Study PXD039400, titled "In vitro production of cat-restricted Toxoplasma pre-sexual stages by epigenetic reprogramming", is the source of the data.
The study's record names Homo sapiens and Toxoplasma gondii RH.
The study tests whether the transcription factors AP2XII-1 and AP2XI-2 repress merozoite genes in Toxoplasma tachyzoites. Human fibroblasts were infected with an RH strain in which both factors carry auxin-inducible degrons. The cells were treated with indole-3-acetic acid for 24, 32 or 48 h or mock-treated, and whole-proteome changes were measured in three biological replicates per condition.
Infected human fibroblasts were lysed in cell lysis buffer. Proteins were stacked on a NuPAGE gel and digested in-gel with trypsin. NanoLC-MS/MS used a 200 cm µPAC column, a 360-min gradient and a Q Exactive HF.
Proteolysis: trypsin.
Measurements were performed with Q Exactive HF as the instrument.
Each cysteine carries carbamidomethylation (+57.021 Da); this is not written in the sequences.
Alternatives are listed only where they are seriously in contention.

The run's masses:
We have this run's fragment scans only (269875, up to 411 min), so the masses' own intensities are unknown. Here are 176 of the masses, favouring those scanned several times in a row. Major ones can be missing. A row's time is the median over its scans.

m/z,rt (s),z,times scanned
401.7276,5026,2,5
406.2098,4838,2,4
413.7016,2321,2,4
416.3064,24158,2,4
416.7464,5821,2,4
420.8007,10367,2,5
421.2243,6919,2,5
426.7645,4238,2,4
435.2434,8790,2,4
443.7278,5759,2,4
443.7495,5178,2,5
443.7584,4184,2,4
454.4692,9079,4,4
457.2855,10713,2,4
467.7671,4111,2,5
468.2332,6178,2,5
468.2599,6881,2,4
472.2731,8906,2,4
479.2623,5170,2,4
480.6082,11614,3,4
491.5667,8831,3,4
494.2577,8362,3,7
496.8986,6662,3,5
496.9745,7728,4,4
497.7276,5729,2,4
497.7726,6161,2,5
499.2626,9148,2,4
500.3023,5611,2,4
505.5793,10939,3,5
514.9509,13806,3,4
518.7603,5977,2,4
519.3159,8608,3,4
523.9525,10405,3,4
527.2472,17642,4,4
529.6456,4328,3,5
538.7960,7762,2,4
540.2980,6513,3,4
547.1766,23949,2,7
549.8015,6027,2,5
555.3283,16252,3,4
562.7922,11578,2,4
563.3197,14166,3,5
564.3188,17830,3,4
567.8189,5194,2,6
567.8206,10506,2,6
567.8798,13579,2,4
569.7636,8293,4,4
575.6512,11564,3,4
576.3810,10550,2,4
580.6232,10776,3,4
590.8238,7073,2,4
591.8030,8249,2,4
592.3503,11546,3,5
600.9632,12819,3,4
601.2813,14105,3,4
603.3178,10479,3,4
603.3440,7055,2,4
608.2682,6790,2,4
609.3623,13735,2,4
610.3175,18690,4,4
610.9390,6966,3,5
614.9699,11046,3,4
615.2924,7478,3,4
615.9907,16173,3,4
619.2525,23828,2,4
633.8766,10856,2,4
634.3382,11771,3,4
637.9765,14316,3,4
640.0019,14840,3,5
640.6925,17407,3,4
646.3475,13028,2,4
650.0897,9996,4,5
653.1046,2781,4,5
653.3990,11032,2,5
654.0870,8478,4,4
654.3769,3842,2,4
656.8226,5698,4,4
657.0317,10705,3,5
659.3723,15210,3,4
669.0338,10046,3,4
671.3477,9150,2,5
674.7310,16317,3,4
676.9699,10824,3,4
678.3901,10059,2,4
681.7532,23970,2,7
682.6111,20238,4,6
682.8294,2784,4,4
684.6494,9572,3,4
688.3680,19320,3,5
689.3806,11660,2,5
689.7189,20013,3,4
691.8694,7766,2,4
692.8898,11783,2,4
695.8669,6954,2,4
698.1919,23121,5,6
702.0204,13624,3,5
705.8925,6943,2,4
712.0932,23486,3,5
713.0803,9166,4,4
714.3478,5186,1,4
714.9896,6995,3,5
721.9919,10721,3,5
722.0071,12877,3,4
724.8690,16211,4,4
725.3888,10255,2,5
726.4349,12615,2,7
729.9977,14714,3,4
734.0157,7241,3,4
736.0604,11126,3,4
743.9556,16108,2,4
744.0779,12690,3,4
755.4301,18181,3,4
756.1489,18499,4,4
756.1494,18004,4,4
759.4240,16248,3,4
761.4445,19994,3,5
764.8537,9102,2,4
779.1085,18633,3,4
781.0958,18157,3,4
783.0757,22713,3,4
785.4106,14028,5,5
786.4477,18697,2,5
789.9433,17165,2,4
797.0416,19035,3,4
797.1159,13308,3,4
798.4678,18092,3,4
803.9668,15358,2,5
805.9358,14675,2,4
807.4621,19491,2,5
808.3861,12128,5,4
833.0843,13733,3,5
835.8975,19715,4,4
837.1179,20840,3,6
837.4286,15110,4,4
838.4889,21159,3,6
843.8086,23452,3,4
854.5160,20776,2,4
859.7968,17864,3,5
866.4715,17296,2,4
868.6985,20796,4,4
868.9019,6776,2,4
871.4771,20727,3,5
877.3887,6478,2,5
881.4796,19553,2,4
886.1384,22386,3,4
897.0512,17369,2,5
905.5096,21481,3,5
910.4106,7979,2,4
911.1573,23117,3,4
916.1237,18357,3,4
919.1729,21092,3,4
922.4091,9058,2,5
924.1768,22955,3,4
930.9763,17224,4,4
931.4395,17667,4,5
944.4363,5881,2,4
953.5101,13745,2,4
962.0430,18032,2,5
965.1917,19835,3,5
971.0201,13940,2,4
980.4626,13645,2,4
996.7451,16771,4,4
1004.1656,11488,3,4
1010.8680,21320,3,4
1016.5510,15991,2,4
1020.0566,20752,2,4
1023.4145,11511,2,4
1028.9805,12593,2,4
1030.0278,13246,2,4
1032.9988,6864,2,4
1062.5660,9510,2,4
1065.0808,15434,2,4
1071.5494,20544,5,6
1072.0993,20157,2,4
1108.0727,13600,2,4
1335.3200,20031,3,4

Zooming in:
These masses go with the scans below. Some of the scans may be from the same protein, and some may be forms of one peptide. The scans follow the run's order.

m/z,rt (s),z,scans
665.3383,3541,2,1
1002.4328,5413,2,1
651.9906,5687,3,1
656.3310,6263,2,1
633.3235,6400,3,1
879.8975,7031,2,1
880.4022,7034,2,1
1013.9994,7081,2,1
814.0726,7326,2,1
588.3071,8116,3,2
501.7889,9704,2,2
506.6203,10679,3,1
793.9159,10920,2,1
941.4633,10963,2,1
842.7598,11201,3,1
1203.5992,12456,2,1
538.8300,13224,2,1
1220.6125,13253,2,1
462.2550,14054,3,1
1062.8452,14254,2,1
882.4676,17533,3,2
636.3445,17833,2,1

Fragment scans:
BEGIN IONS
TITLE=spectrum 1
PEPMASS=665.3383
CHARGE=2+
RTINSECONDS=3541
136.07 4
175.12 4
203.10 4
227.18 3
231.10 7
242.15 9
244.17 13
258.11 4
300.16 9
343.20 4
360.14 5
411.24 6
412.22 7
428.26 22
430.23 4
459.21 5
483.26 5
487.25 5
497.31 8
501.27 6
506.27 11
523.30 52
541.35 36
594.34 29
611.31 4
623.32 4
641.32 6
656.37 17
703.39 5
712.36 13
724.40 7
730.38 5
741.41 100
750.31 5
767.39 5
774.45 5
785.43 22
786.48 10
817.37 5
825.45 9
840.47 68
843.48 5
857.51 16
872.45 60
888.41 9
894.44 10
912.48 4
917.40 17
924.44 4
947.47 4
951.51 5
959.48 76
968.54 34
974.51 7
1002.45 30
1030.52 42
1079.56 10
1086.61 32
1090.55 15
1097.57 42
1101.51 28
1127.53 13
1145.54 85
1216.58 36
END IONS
First choice: LADASSEDLPGVR
How sure: 0.99
Also possible: none
Assignments: 1145.54: y11+, 959.48: y9+, 872.45: y8+, 1030.52: y10+, 541.35: y5+, 1216.58: y12+, 428.26: y4+, 656.37: y6+, 1127.53: y11-H2O+, 300.16: b3+, 411.24: y4-NH3+, 175.12: y1+, 258.11: int ADA

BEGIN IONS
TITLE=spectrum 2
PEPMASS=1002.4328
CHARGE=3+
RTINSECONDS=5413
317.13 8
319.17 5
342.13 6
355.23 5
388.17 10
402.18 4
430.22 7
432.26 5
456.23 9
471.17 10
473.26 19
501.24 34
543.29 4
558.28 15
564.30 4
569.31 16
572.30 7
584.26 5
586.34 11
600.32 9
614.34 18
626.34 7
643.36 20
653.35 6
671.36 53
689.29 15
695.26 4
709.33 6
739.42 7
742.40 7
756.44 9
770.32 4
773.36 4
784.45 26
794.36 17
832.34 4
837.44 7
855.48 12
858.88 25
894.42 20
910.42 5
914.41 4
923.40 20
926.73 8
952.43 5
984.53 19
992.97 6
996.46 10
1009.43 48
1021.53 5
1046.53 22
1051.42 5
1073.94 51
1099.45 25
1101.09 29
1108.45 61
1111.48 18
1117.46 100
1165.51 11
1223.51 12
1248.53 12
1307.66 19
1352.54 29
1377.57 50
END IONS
First choice: LGDHQSAGTEDHEPLEEGDESPDEELIG
How sure: 0.90
Also possible: none
Assignments: 1117.46: b21++, 1108.45: b21-H2O++, 1073.94: b20++, 1377.57: b13+, 1009.43: b19++, 1352.54: b25++, 858.88: b16++, 923.40: b17++, 1111.48: b11+, 794.36: b15++, 689.29: b13++, 1223.51: b23++, 1248.53: b12+, 471.17: int PDEE, 709.33: b7+, 342.13: int PDE, 584.26: int PDEEL, 914.41: b17-H2O++

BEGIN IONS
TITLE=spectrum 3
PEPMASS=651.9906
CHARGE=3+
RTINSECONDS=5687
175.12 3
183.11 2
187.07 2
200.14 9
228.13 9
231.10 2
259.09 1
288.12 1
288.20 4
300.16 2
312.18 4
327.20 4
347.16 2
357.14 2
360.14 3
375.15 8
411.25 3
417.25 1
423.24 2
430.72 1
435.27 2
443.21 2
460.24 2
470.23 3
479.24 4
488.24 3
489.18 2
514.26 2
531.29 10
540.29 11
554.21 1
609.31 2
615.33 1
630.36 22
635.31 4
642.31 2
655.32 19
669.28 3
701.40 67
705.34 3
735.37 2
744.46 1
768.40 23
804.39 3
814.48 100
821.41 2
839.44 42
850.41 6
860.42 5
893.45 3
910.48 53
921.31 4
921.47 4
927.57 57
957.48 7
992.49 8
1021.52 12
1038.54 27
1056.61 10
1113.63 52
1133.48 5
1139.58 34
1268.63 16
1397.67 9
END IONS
First choice: NLVTEEETQAAIDEHVR
How sure: 0.99
Also possible: none
Assignments: 910.48: y8+, 839.44: y7+, 1139.58: y10+, 1038.54: y9+, 768.40: y6+, 655.32: y5+, 1268.63: y11+, 540.29: y4+, 1397.67: y12+, 200.14: a2+, 327.20: b3+, 893.45: y8-NH3+, 411.25: y3+, 175.12: y1+, 360.14: int TEE, 300.16: int AID
Likely interfering peptide: STGEILAVNEIR, charge 2, m/z 651.36; its peaks: 288.20: y2+, 375.15: b4+, 417.25: y3+, 488.24: b5+, 531.29: y4+, 630.36: y5+, 701.40: y6+, 814.48: y7+, 927.57: y8+, 1056.61: y9+, 1113.63: y10+

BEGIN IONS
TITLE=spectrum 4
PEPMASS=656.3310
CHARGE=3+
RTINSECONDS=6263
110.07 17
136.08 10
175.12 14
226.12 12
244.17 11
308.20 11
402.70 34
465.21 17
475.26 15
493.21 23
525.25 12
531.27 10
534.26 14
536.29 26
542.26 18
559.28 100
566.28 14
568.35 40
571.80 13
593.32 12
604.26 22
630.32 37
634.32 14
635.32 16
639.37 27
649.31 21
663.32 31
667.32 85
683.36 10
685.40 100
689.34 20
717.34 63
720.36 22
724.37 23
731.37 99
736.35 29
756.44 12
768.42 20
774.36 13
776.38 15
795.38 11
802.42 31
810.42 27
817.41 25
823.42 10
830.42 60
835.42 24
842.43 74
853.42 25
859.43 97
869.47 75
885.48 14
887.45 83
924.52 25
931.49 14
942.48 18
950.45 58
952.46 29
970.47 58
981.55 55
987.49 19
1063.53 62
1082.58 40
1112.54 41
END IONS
First choice: HADVLMHVIDVSGTTNEK selected as M+1
How sure: 0.90
Also possible: none
Assignments: 667.32: b6+, 1063.53: y10+, 950.45: y9+, 402.70: b7++, 736.35: y7+, 536.29: b5+, 817.41: y8-H2O+, 835.42: y8+, 649.31: y6+, 110.07: imm H, 566.28: b10++

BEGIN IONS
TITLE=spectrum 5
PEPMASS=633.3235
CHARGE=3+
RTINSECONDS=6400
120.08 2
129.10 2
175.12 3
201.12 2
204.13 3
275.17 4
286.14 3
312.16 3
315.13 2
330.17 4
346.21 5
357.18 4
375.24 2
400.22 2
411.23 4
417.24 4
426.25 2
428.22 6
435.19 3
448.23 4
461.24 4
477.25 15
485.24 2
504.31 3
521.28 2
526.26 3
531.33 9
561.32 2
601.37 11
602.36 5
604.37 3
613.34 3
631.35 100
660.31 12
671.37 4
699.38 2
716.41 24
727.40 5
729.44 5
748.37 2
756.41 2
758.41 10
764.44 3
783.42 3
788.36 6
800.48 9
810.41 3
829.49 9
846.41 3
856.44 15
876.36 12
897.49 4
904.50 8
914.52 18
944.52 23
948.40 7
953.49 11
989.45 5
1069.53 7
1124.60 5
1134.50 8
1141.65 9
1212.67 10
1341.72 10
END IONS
First choice: LRPHFLSVCQPDWSR
How sure: 0.90
Also possible: none
Assignments: 660.31: y5+, 1134.50: y9+, 948.40: y7+, 417.24: b7-H2O++, 448.23: y3+, 175.12: y1+, 504.31: b4+, 120.08: imm F, 426.25: b7++
Likely interfering peptide: LTDLIEANLNAQGAAVKR, charge 3, m/z 633.02; its peaks: 330.17: b3+, 729.44: y7+, 800.48: y8+, 914.52: y9+, 1141.65: y11+, 1341.72: y13+

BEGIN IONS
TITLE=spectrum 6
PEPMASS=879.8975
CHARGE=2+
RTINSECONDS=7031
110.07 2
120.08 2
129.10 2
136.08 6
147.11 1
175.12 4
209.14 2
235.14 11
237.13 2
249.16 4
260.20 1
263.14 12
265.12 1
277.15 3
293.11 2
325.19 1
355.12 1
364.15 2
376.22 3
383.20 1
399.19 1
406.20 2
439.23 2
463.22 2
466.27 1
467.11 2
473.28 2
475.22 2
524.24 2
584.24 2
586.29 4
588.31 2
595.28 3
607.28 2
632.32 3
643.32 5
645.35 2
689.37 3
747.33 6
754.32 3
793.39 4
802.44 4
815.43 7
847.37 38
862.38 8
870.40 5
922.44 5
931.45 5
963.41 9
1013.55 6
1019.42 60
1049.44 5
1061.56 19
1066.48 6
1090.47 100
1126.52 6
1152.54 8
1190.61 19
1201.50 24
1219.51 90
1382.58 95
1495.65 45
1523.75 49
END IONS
First choice: YVLYEAGDCTFYTR selected as M+1
How sure: 0.99
Also possible: none
Assignments: 1090.47: y9+, 1382.58: y11+, 1219.51: y10+, 1019.42: y8+, 1495.65: y12+, 847.37: y6+, 1201.50: y10-H2O+, 263.14: b2+, 235.14: a2+, 136.08: imm Y, 870.40: parent-H2O++, 249.16: int LY-CO, 175.12: y1+, 586.29: y4+, 277.15: int LY, 376.22: b3+, 439.23: y3+, 293.11: int YE, 364.15: int YEA, 120.08: imm F, 406.20: int LYE, 265.12: int YT

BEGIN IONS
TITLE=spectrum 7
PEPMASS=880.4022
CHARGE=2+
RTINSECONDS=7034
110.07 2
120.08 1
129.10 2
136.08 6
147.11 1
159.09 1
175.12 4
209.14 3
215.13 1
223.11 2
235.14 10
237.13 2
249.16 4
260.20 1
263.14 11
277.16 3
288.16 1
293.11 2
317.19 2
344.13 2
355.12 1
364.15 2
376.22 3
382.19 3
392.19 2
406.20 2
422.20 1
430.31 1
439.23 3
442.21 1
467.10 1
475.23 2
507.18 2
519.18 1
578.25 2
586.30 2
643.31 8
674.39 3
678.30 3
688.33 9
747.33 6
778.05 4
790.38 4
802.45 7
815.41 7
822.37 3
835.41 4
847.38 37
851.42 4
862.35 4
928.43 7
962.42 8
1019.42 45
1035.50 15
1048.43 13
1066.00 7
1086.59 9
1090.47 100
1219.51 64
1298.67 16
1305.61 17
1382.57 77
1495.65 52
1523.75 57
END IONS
First choice: YVLYEAGDCTFYTR selected as M+2
How sure: 0.99
Also possible: none
Assignments: 1090.47: y9+, 1382.57: y11+, 1219.51: y10+, 1495.65: y12+, 1019.42: y8+, 847.38: y6+, 263.14: b2+, 235.14: a2+, 962.42: y7+, 136.08: imm Y, 249.16: int LY-CO, 175.12: y1+, 277.16: int LY, 439.23: y3+, 376.22: b3+, 586.30: y4+, 406.20: int LYE, 293.11: int YE, 364.15: int YEA, 120.08: imm F, 422.20: y3-NH3+

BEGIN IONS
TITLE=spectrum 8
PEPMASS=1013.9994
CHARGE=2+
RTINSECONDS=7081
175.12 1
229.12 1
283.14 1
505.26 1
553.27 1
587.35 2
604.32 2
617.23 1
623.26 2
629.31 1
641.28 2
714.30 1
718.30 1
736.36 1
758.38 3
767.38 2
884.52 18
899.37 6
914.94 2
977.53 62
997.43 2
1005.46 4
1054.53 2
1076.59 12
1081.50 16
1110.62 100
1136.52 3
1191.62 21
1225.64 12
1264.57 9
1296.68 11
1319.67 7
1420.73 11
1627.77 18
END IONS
First choice: QATVGNCADPEPSIVELAR
How sure: 0.90
Also possible: none
Assignments: 1110.62: y10+, 884.52: y8+, 1627.77: y15+, 1225.64: y11+, 1296.68: y12+, 899.37: b9-H2O+, 587.35: y5+, 604.32: y11-H2O++, 229.12: int VE, 283.14: b3-H2O+, 714.30: b7-NH3+, 553.27: b6-H2O+, 175.12: y1+

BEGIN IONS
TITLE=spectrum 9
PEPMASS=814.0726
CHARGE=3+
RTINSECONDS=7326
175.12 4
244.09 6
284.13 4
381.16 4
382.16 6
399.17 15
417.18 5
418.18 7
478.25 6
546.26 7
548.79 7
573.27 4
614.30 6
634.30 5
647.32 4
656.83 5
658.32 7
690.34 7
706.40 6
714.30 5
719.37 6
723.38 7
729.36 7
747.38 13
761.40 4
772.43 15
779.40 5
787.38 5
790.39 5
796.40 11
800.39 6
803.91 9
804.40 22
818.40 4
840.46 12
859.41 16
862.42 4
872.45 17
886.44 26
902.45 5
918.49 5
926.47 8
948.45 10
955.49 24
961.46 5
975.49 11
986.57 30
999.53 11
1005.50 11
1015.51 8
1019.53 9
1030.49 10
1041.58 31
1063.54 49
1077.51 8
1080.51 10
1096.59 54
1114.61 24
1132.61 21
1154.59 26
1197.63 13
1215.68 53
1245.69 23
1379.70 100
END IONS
First choice: NEAPPNTHSIPGEPLYNYASIR
How sure: 0.90
Also possible: none
Assignments: 1379.70: y12+, 1096.59: y9+, 1063.54: y19++, 886.44: y7+, 1154.59: y21-H2O++, 859.41: b16++, 999.53: y8+, 548.79: y9++, 690.34: y12++, 723.38: y6+, 244.09: b2+, 175.12: y1+

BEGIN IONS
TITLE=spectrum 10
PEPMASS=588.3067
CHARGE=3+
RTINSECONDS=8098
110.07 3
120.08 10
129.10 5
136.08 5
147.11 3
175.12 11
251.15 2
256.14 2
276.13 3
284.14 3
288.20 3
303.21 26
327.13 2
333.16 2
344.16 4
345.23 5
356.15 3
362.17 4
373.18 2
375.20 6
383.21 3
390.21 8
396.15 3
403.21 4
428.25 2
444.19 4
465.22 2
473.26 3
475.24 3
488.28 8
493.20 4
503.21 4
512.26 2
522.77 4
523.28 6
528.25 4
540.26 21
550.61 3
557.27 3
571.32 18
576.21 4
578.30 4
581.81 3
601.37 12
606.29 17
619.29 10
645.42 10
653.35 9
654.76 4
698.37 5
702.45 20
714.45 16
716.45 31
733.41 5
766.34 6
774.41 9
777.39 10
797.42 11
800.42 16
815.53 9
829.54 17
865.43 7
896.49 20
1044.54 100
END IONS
First choice: LPEEHIPFFLHNNR
How sure: 0.99
Also possible: none
Assignments: 1044.54: y8+, 540.26: y4+, 606.29: b5+, 800.42: y6+, 175.12: y1+, 120.08: imm F, 653.35: y5+, 523.28: y8++ isotope, 522.77: y8++, 403.21: y3+, 493.20: int PEEH, 578.30: a5+, 396.15: int EEH, 550.61: y13+++, 356.15: int PEE, 110.07: imm H, 512.26: int FLHN

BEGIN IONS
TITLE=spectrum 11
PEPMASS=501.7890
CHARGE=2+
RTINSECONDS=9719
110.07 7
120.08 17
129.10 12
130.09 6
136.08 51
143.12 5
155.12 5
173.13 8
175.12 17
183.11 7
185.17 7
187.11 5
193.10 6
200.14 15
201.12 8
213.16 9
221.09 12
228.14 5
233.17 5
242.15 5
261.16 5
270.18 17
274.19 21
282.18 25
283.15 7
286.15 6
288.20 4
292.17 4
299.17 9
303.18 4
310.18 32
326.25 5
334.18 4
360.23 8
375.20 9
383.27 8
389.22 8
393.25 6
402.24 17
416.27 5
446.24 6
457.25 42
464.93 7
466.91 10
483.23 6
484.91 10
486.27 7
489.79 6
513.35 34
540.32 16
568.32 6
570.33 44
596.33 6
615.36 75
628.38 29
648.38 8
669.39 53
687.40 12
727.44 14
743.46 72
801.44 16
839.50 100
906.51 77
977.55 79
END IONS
First choice: YGIVLFYK
How sure: 0.99
Also possible: none
Assignments: 839.50: y7+, 669.39: y5+, 136.08: imm Y, 570.33: y4+, 457.25: y3+, 310.18: y2+, 270.18: int GIV, 120.08: imm F, 129.10: y1-H2O+, 221.09: b2+, 360.23: int VLF, 383.27: int GIVL, 130.09: y1-NH3+, 193.10: a2+, 326.25: int IVL, 292.17: y2-H2O+, 334.18: b3+
Likely interfering peptide: NLLSVAYKNVVGAR, charge 3, m/z 501.96; its peaks: 175.12: y1+, 228.14: b2+, 303.18: y3+, 402.24: y4+, 615.36: y6+, 743.46: y7+, 906.51: y8+, 977.55: y9+

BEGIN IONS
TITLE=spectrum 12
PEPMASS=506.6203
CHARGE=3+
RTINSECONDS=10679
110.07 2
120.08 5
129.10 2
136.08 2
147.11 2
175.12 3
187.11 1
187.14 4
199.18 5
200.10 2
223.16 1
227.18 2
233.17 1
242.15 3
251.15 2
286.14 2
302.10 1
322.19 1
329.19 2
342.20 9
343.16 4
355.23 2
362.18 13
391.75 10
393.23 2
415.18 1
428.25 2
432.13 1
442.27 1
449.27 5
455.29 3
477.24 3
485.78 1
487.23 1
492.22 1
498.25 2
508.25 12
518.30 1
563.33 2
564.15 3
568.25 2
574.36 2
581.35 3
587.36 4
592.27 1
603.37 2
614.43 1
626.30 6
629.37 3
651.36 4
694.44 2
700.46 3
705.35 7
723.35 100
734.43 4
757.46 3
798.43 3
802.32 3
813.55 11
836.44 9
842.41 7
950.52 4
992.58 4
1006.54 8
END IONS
First choice: LLDVAGLIPGAHEGR
How sure: 0.99
Also possible: none
Assignments: 723.35: y7+, 362.18: y7++, 342.20: b3+, 836.44: y8+, 1006.54: y10+, 705.35: y7-H2O+, 626.30: y6+, 199.18: a2+, 343.16: int DVAG, 175.12: y1+, 242.15: int AGL, 498.25: y4+, 227.18: b2+, 110.07: imm H, 355.23: int AGLI, 492.22: int PGAHE

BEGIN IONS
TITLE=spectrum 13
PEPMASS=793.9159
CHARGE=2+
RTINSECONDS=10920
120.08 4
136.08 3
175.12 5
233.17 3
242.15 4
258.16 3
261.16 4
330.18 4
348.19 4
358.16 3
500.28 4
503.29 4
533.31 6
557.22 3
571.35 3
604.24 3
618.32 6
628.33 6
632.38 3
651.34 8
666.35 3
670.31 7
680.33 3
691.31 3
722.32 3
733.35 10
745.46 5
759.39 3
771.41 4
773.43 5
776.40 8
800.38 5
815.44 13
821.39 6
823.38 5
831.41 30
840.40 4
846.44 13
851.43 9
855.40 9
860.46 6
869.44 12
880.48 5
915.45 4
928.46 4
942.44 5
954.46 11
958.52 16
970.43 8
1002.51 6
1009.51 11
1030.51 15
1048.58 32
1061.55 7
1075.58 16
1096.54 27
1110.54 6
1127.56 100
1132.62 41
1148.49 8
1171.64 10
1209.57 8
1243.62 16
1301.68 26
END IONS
First choice: WVPENSEIVWSIK
How sure: 0.70
Also possible: another sequence or form (confidence 0.30)
Assignments: 1301.68: y11+, 1075.58: y9+, 651.34: y11++, 533.31: y4+, 745.46: y6+, 258.16: a2+, 632.38: y5+

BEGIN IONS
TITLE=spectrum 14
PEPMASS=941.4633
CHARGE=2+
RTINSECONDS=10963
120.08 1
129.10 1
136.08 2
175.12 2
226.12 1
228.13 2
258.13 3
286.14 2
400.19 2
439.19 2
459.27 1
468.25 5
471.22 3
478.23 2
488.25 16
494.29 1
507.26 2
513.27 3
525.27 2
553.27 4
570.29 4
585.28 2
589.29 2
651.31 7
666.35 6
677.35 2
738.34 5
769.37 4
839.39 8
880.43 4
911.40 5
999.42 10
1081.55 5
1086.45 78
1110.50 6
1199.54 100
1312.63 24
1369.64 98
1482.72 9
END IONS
First choice: DGLNLGILSCTSYPSER
How sure: 0.90
Also possible: none
Assignments: 1199.54: y10+, 1369.64: y12+, 1086.45: y9+, 1312.63: y11+, 488.25: y4+, 999.42: y8+, 1482.72: y13+, 839.39: y7+, 651.31: y5+, 666.35: b7-NH3+, 738.34: y6+, 570.29: b6+, 553.27: b6-NH3+, 471.22: y4-NH3+, 513.27: b5+, 175.12: y1+, 400.19: b4+, 286.14: b3+, 228.13: int LN, 136.08: imm Y

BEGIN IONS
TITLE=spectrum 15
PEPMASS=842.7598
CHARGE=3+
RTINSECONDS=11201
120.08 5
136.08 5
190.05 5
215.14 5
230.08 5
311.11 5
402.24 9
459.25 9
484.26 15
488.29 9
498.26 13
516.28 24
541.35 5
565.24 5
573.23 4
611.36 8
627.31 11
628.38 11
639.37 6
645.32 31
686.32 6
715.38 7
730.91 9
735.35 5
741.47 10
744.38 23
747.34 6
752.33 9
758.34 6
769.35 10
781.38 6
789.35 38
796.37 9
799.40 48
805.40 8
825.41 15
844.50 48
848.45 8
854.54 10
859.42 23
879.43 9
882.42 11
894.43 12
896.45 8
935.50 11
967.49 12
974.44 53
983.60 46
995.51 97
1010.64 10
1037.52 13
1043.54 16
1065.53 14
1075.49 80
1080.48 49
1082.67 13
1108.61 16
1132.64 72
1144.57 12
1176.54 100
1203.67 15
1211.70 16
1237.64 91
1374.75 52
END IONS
First choice: LLFQHCPVIEITTDDVEGGPTGK
How sure: 0.99
Also possible: none
Assignments: 1176.54: y12+, 995.51: b8+, 1237.64: b10+, 1075.49: y11+, 974.44: y10+, 799.40: b6+, 645.32: y7+, 516.28: y6+, 859.42: y9+, 744.38: y8+, 1108.61: b9+, 825.41: b14-H2O++, 498.26: b8++, 627.31: y7-H2O+, 459.25: y5+, 879.43: b7-NH3+, 402.24: y4+, 896.45: b7+, 781.38: b6-H2O+, 639.37: b5+, 120.08: imm F, 215.14: int IT, 573.23: int FQHC

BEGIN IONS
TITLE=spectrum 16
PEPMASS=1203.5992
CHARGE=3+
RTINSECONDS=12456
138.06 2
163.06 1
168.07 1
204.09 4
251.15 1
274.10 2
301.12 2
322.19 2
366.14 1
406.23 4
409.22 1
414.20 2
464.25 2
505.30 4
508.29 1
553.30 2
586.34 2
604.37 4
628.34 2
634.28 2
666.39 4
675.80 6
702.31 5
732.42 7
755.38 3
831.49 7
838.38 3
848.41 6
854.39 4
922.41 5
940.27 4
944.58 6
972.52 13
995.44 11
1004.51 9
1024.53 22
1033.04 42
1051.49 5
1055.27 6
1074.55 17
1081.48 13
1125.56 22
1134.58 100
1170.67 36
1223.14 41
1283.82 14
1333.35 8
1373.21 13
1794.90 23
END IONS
First choice: NADISLQSHDGETVLDVANQTDNPELVQVVTASK selected as M+1
How sure: 0.70
Also possible: NADISLQSHDGETVLDVANQTDN[Deamidated]PELVQVVTASK (confidence 0.10); NADISLQSHDGETVLDVAN[Deamidated]QTDNPELVQVVTASK (confidence 0.05); another sequence or form (confidence 0.15)
Assignments, taking the likeliest candidate: 1170.67: y11+, 1081.48: b10+, 831.49: y8+, 732.42: y7+, 848.41: b16++, 675.80: b13-H2O++, 944.58: y9+, 406.23: y4+, 505.30: y5+, 604.37: y6+, 634.28: b12++, 414.20: b4+, 301.12: b3+

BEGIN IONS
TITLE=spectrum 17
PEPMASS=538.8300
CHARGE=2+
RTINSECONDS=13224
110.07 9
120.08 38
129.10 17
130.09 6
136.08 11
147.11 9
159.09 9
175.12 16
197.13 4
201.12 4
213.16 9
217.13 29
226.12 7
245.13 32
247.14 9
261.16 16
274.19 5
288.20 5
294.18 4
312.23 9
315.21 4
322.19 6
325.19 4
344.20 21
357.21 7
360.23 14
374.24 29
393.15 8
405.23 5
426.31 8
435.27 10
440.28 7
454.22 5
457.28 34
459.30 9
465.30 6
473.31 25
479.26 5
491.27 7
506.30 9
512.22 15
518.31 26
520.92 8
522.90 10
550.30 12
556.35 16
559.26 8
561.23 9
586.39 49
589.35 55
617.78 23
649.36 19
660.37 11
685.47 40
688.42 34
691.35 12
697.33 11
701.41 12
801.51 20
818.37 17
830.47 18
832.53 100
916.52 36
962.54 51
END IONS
First choice: FPFVLVLNK
How sure: 0.99
Also possible: none
Assignments: 832.53: y7+, 586.39: y5+, 685.47: y6+, 120.08: imm F, 457.28: int PFVL, 245.13: b2+, 217.13: a2+, 374.24: y3+, 473.31: y4+, 344.20: int PFV, 129.10: y1-H2O+, 556.35: int PFVLV, 261.16: y2+, 360.23: int FVL, 459.30: int FVLV, 312.23: int VLV, 147.11: y1+, 491.27: b4+, 357.21: y3-NH3+, 465.30: y8++, 130.09: y1-NH3+

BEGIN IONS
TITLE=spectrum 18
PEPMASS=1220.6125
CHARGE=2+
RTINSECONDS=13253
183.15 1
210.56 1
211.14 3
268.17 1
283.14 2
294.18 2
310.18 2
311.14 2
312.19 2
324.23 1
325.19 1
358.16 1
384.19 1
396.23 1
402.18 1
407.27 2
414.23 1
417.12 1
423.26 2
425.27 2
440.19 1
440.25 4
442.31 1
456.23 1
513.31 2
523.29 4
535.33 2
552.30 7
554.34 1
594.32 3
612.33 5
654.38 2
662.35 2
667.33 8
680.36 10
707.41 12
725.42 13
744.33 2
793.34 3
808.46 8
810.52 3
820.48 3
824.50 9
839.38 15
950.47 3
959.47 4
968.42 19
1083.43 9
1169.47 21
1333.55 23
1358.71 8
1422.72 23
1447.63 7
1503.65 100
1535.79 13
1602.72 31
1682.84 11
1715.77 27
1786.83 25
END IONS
First choice: LPLTQTALVGLYSDEGDDELYK
How sure: 0.99
Also possible: none
Assignments: 1503.65: y13+, 1602.72: y14+, 1786.83: y16+, 1333.55: y11+, 968.42: y8+, 839.38: y7+, 725.42: b7+, 707.41: b7-H2O+, 667.33: y5+, 552.30: y4+, 612.33: int PLTQTA, 440.25: int PLTQ, 211.14: b2+, 294.18: int PLT-H2O, 312.19: int PLT, 654.38: b6+, 423.26: y3+, 535.33: b5-H2O+, 407.27: b4-H2O+, 310.18: y2+, 425.27: b4+, 183.15: a2+, 358.16: int DEL, 324.23: b3+, 417.12: int DEGD

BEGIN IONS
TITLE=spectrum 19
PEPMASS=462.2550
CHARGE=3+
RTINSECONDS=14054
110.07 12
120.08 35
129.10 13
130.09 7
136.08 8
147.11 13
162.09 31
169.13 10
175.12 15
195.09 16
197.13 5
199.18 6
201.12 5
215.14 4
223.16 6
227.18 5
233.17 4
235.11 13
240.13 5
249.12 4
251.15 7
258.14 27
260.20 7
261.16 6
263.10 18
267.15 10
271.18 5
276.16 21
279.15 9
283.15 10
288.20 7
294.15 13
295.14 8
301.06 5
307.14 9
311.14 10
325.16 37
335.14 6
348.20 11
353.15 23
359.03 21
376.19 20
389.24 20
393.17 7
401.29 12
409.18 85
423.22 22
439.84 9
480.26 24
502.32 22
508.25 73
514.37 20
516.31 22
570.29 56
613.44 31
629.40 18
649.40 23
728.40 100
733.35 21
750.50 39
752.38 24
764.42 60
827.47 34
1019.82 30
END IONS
First choice: GHVDVIDFLLEK
How sure: 0.99
Also possible: none
Assignments: 409.18: b4+, 508.25: b5+, 764.42: y6+, 120.08: imm F, 258.14: y2-H2O+, 480.26: a5+, 502.32: y4+, 276.16: y2+, 376.19: int IDF, 389.24: y3+, 195.09: b2+, 294.15: b3+, 129.10: y1-H2O+, 147.11: y1+, 110.07: imm H, 130.09: y1-NH3+

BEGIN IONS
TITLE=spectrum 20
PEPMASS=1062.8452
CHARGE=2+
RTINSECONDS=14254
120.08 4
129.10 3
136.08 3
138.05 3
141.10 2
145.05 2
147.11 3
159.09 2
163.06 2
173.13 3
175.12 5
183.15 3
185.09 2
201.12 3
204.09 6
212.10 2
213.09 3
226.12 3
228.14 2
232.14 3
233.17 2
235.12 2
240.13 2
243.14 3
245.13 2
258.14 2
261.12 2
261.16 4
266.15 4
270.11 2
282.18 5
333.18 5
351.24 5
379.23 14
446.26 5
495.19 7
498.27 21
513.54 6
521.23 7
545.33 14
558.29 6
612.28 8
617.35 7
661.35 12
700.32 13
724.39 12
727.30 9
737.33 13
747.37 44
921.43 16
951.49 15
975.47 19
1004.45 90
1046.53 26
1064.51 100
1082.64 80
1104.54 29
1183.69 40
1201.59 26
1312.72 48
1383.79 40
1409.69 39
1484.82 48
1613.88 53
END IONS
First choice: no confident match

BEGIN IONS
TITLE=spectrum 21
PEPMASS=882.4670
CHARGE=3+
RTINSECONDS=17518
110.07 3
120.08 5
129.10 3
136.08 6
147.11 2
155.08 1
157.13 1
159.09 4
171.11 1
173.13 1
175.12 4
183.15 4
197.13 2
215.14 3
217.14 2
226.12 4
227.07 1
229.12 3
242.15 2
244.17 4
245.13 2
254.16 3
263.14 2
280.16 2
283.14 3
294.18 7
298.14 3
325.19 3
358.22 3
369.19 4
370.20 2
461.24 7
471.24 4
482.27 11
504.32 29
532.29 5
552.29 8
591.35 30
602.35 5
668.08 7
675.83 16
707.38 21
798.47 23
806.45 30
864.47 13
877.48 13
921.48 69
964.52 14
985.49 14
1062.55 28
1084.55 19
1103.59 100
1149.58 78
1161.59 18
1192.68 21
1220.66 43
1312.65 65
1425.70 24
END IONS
First choice: RPDLPQVDLSVLYSGEDAVSPLFK
How sure: 0.99
Also possible: none
Assignments: 1103.59: b10-H2O+, 1149.58: y11+, 921.48: b8+, 1312.65: y12+, 1220.66: b11+, 591.35: y5+, 806.45: b7+, 504.32: y4+, 1062.55: y10+, 707.38: b6+, 1192.68: a11+, 482.27: b4+, 552.29: b10-H2O++, 294.18: y2+, 461.24: b8++, 136.08: imm Y, 120.08: imm F, 369.19: b3+, 226.12: int PQ, 358.22: int PLF, 129.10: y1-H2O+, 229.12: int DL, 147.11: y1+, 171.11: int AV

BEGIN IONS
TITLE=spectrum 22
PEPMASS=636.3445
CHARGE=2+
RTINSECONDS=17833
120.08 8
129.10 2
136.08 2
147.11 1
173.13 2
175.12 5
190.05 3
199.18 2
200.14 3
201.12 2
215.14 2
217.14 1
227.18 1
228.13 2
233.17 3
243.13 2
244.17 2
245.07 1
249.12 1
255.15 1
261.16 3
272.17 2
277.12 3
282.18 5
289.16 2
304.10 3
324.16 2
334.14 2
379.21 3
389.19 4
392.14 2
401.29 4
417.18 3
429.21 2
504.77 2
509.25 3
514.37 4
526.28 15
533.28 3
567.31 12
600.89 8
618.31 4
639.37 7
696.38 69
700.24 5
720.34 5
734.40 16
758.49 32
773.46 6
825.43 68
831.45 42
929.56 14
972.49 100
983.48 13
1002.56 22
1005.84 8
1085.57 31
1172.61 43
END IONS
First choice: VSLFEGLFFGR
How sure: 0.99
Also possible: none
Assignments: 972.49: y8+, 696.38: y6+, 825.43: y7+, 1172.61: y10+, 1085.57: y9+, 526.28: y4+, 120.08: imm F, 639.37: y5+, 175.12: y1+, 282.18: b3-H2O+, 379.21: y3+, 233.17: int LF-CO, 509.25: y4-NH3+, 277.12: int FE, 261.16: int LF, 173.13: int SL-CO, 334.14: int FEG, 201.12: int SL, 249.12: int FE-CO

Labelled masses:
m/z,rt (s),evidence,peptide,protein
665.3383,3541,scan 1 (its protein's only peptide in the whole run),LADASSEDLPGVR,Putative transmembrane protein (B9PGK8) (rests on one peptide)
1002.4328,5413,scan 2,LGDHQSAGTEDHEPLEEGDESPDEELIG,Putative transmembrane protein (B9PMC6)
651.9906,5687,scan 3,NLVTEEETQAAIDEHVR,Putative transmembrane protein (B9PMC6)
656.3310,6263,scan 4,HADVLMHVIDVSGTTNEK selected as M+1,GTP binding protein (B6KE61)
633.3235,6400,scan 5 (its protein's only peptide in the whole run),LRPHFLSVCQPDWSR,"Lipid phosphate phosphohydrolase 3, putative (B9PPR9) (rests on one peptide)"
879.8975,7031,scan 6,YVLYEAGDCTFYTR selected as M+1,GTP binding protein (B6KE61)
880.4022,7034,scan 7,YVLYEAGDCTFYTR selected as M+2,GTP binding protein (B6KE61)
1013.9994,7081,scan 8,QATVGNCADPEPSIVELAR,"Acyl-CoA-binding protein, putative (B9Q6Q9)"
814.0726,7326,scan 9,NEAPPNTHSIPGEPLYNYASIR,EOGT
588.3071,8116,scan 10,LPEEHIPFFLHNNR,EOGT
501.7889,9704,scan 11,YGIVLFYK,Putative transmembrane protein (B9PMC6)
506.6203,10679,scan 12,LLDVAGLIPGAHEGR,GTP binding protein (B6KE61)
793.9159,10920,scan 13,WVPENSEIVWSIK (uncertain),"AP1M1, if the peptide is right"
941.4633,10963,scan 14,DGLNLGILSCTSYPSER,Putative transmembrane protein (B9PMC6)
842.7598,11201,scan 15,LLFQHCPVIEITTDDVEGGPTGK,"Acyl-CoA-binding protein, putative (B9Q6Q9)"
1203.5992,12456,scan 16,NADISLQSHDGETVLDVANQTDNPELVQVVTASK selected as M+1 (uncertain),"Acyl-CoA-binding protein, putative (B9Q6Q9)"
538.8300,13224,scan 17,FPFVLVLNK,GTP binding protein (B6KE61)
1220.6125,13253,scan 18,LPLTQTALVGLYSDEGDDELYK,Putative transmembrane protein (B9PMC6)
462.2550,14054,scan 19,GHVDVIDFLLEK,"Acyl-CoA-binding protein, putative (B9Q6Q9)"
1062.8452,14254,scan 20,unassigned,-
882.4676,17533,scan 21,RPDLPQVDLSVLYSGEDAVSPLFK,Putative transmembrane protein (B9PMC6)
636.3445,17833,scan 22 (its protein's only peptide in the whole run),VSLFEGLFFGR,CAM kinase (V4YUN4) (rests on one peptide)

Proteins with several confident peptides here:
- Scans 2, 3, 11, 14, 18 and 21: 6 peptides of Putative transmembrane protein (BN1205_066140, B9PMC6, Toxoplasma gondii). These scans cover residues 91-107, 110-126, 179-200, 203-226, 477-484 and 664-691 of its 691 residues.
- Scans 4, 6, 7, 12 and 17: 4 peptides of GTP binding protein (BN1205_065490, B6KE61, Toxoplasma gondii). These scans cover residues 82-96, 108-125, 246-254 and 296-309 of its 451 residues.
- Scans 8, 15, 16 and 19: 4 peptides of Acyl-CoA-binding protein, putative (BN1205_062600, B9Q6Q9, Toxoplasma gondii). These scans cover residues 43-65, 98-116, 231-242 and 276-309 of its 311 residues.
- Scans 9 and 10: 2 peptides of EGF domain-specific O-linked N-acetylglucosamine transferase (EOGT, Q5NDL2, Homo sapiens). These scans cover residues 20-55 of its 527 residues.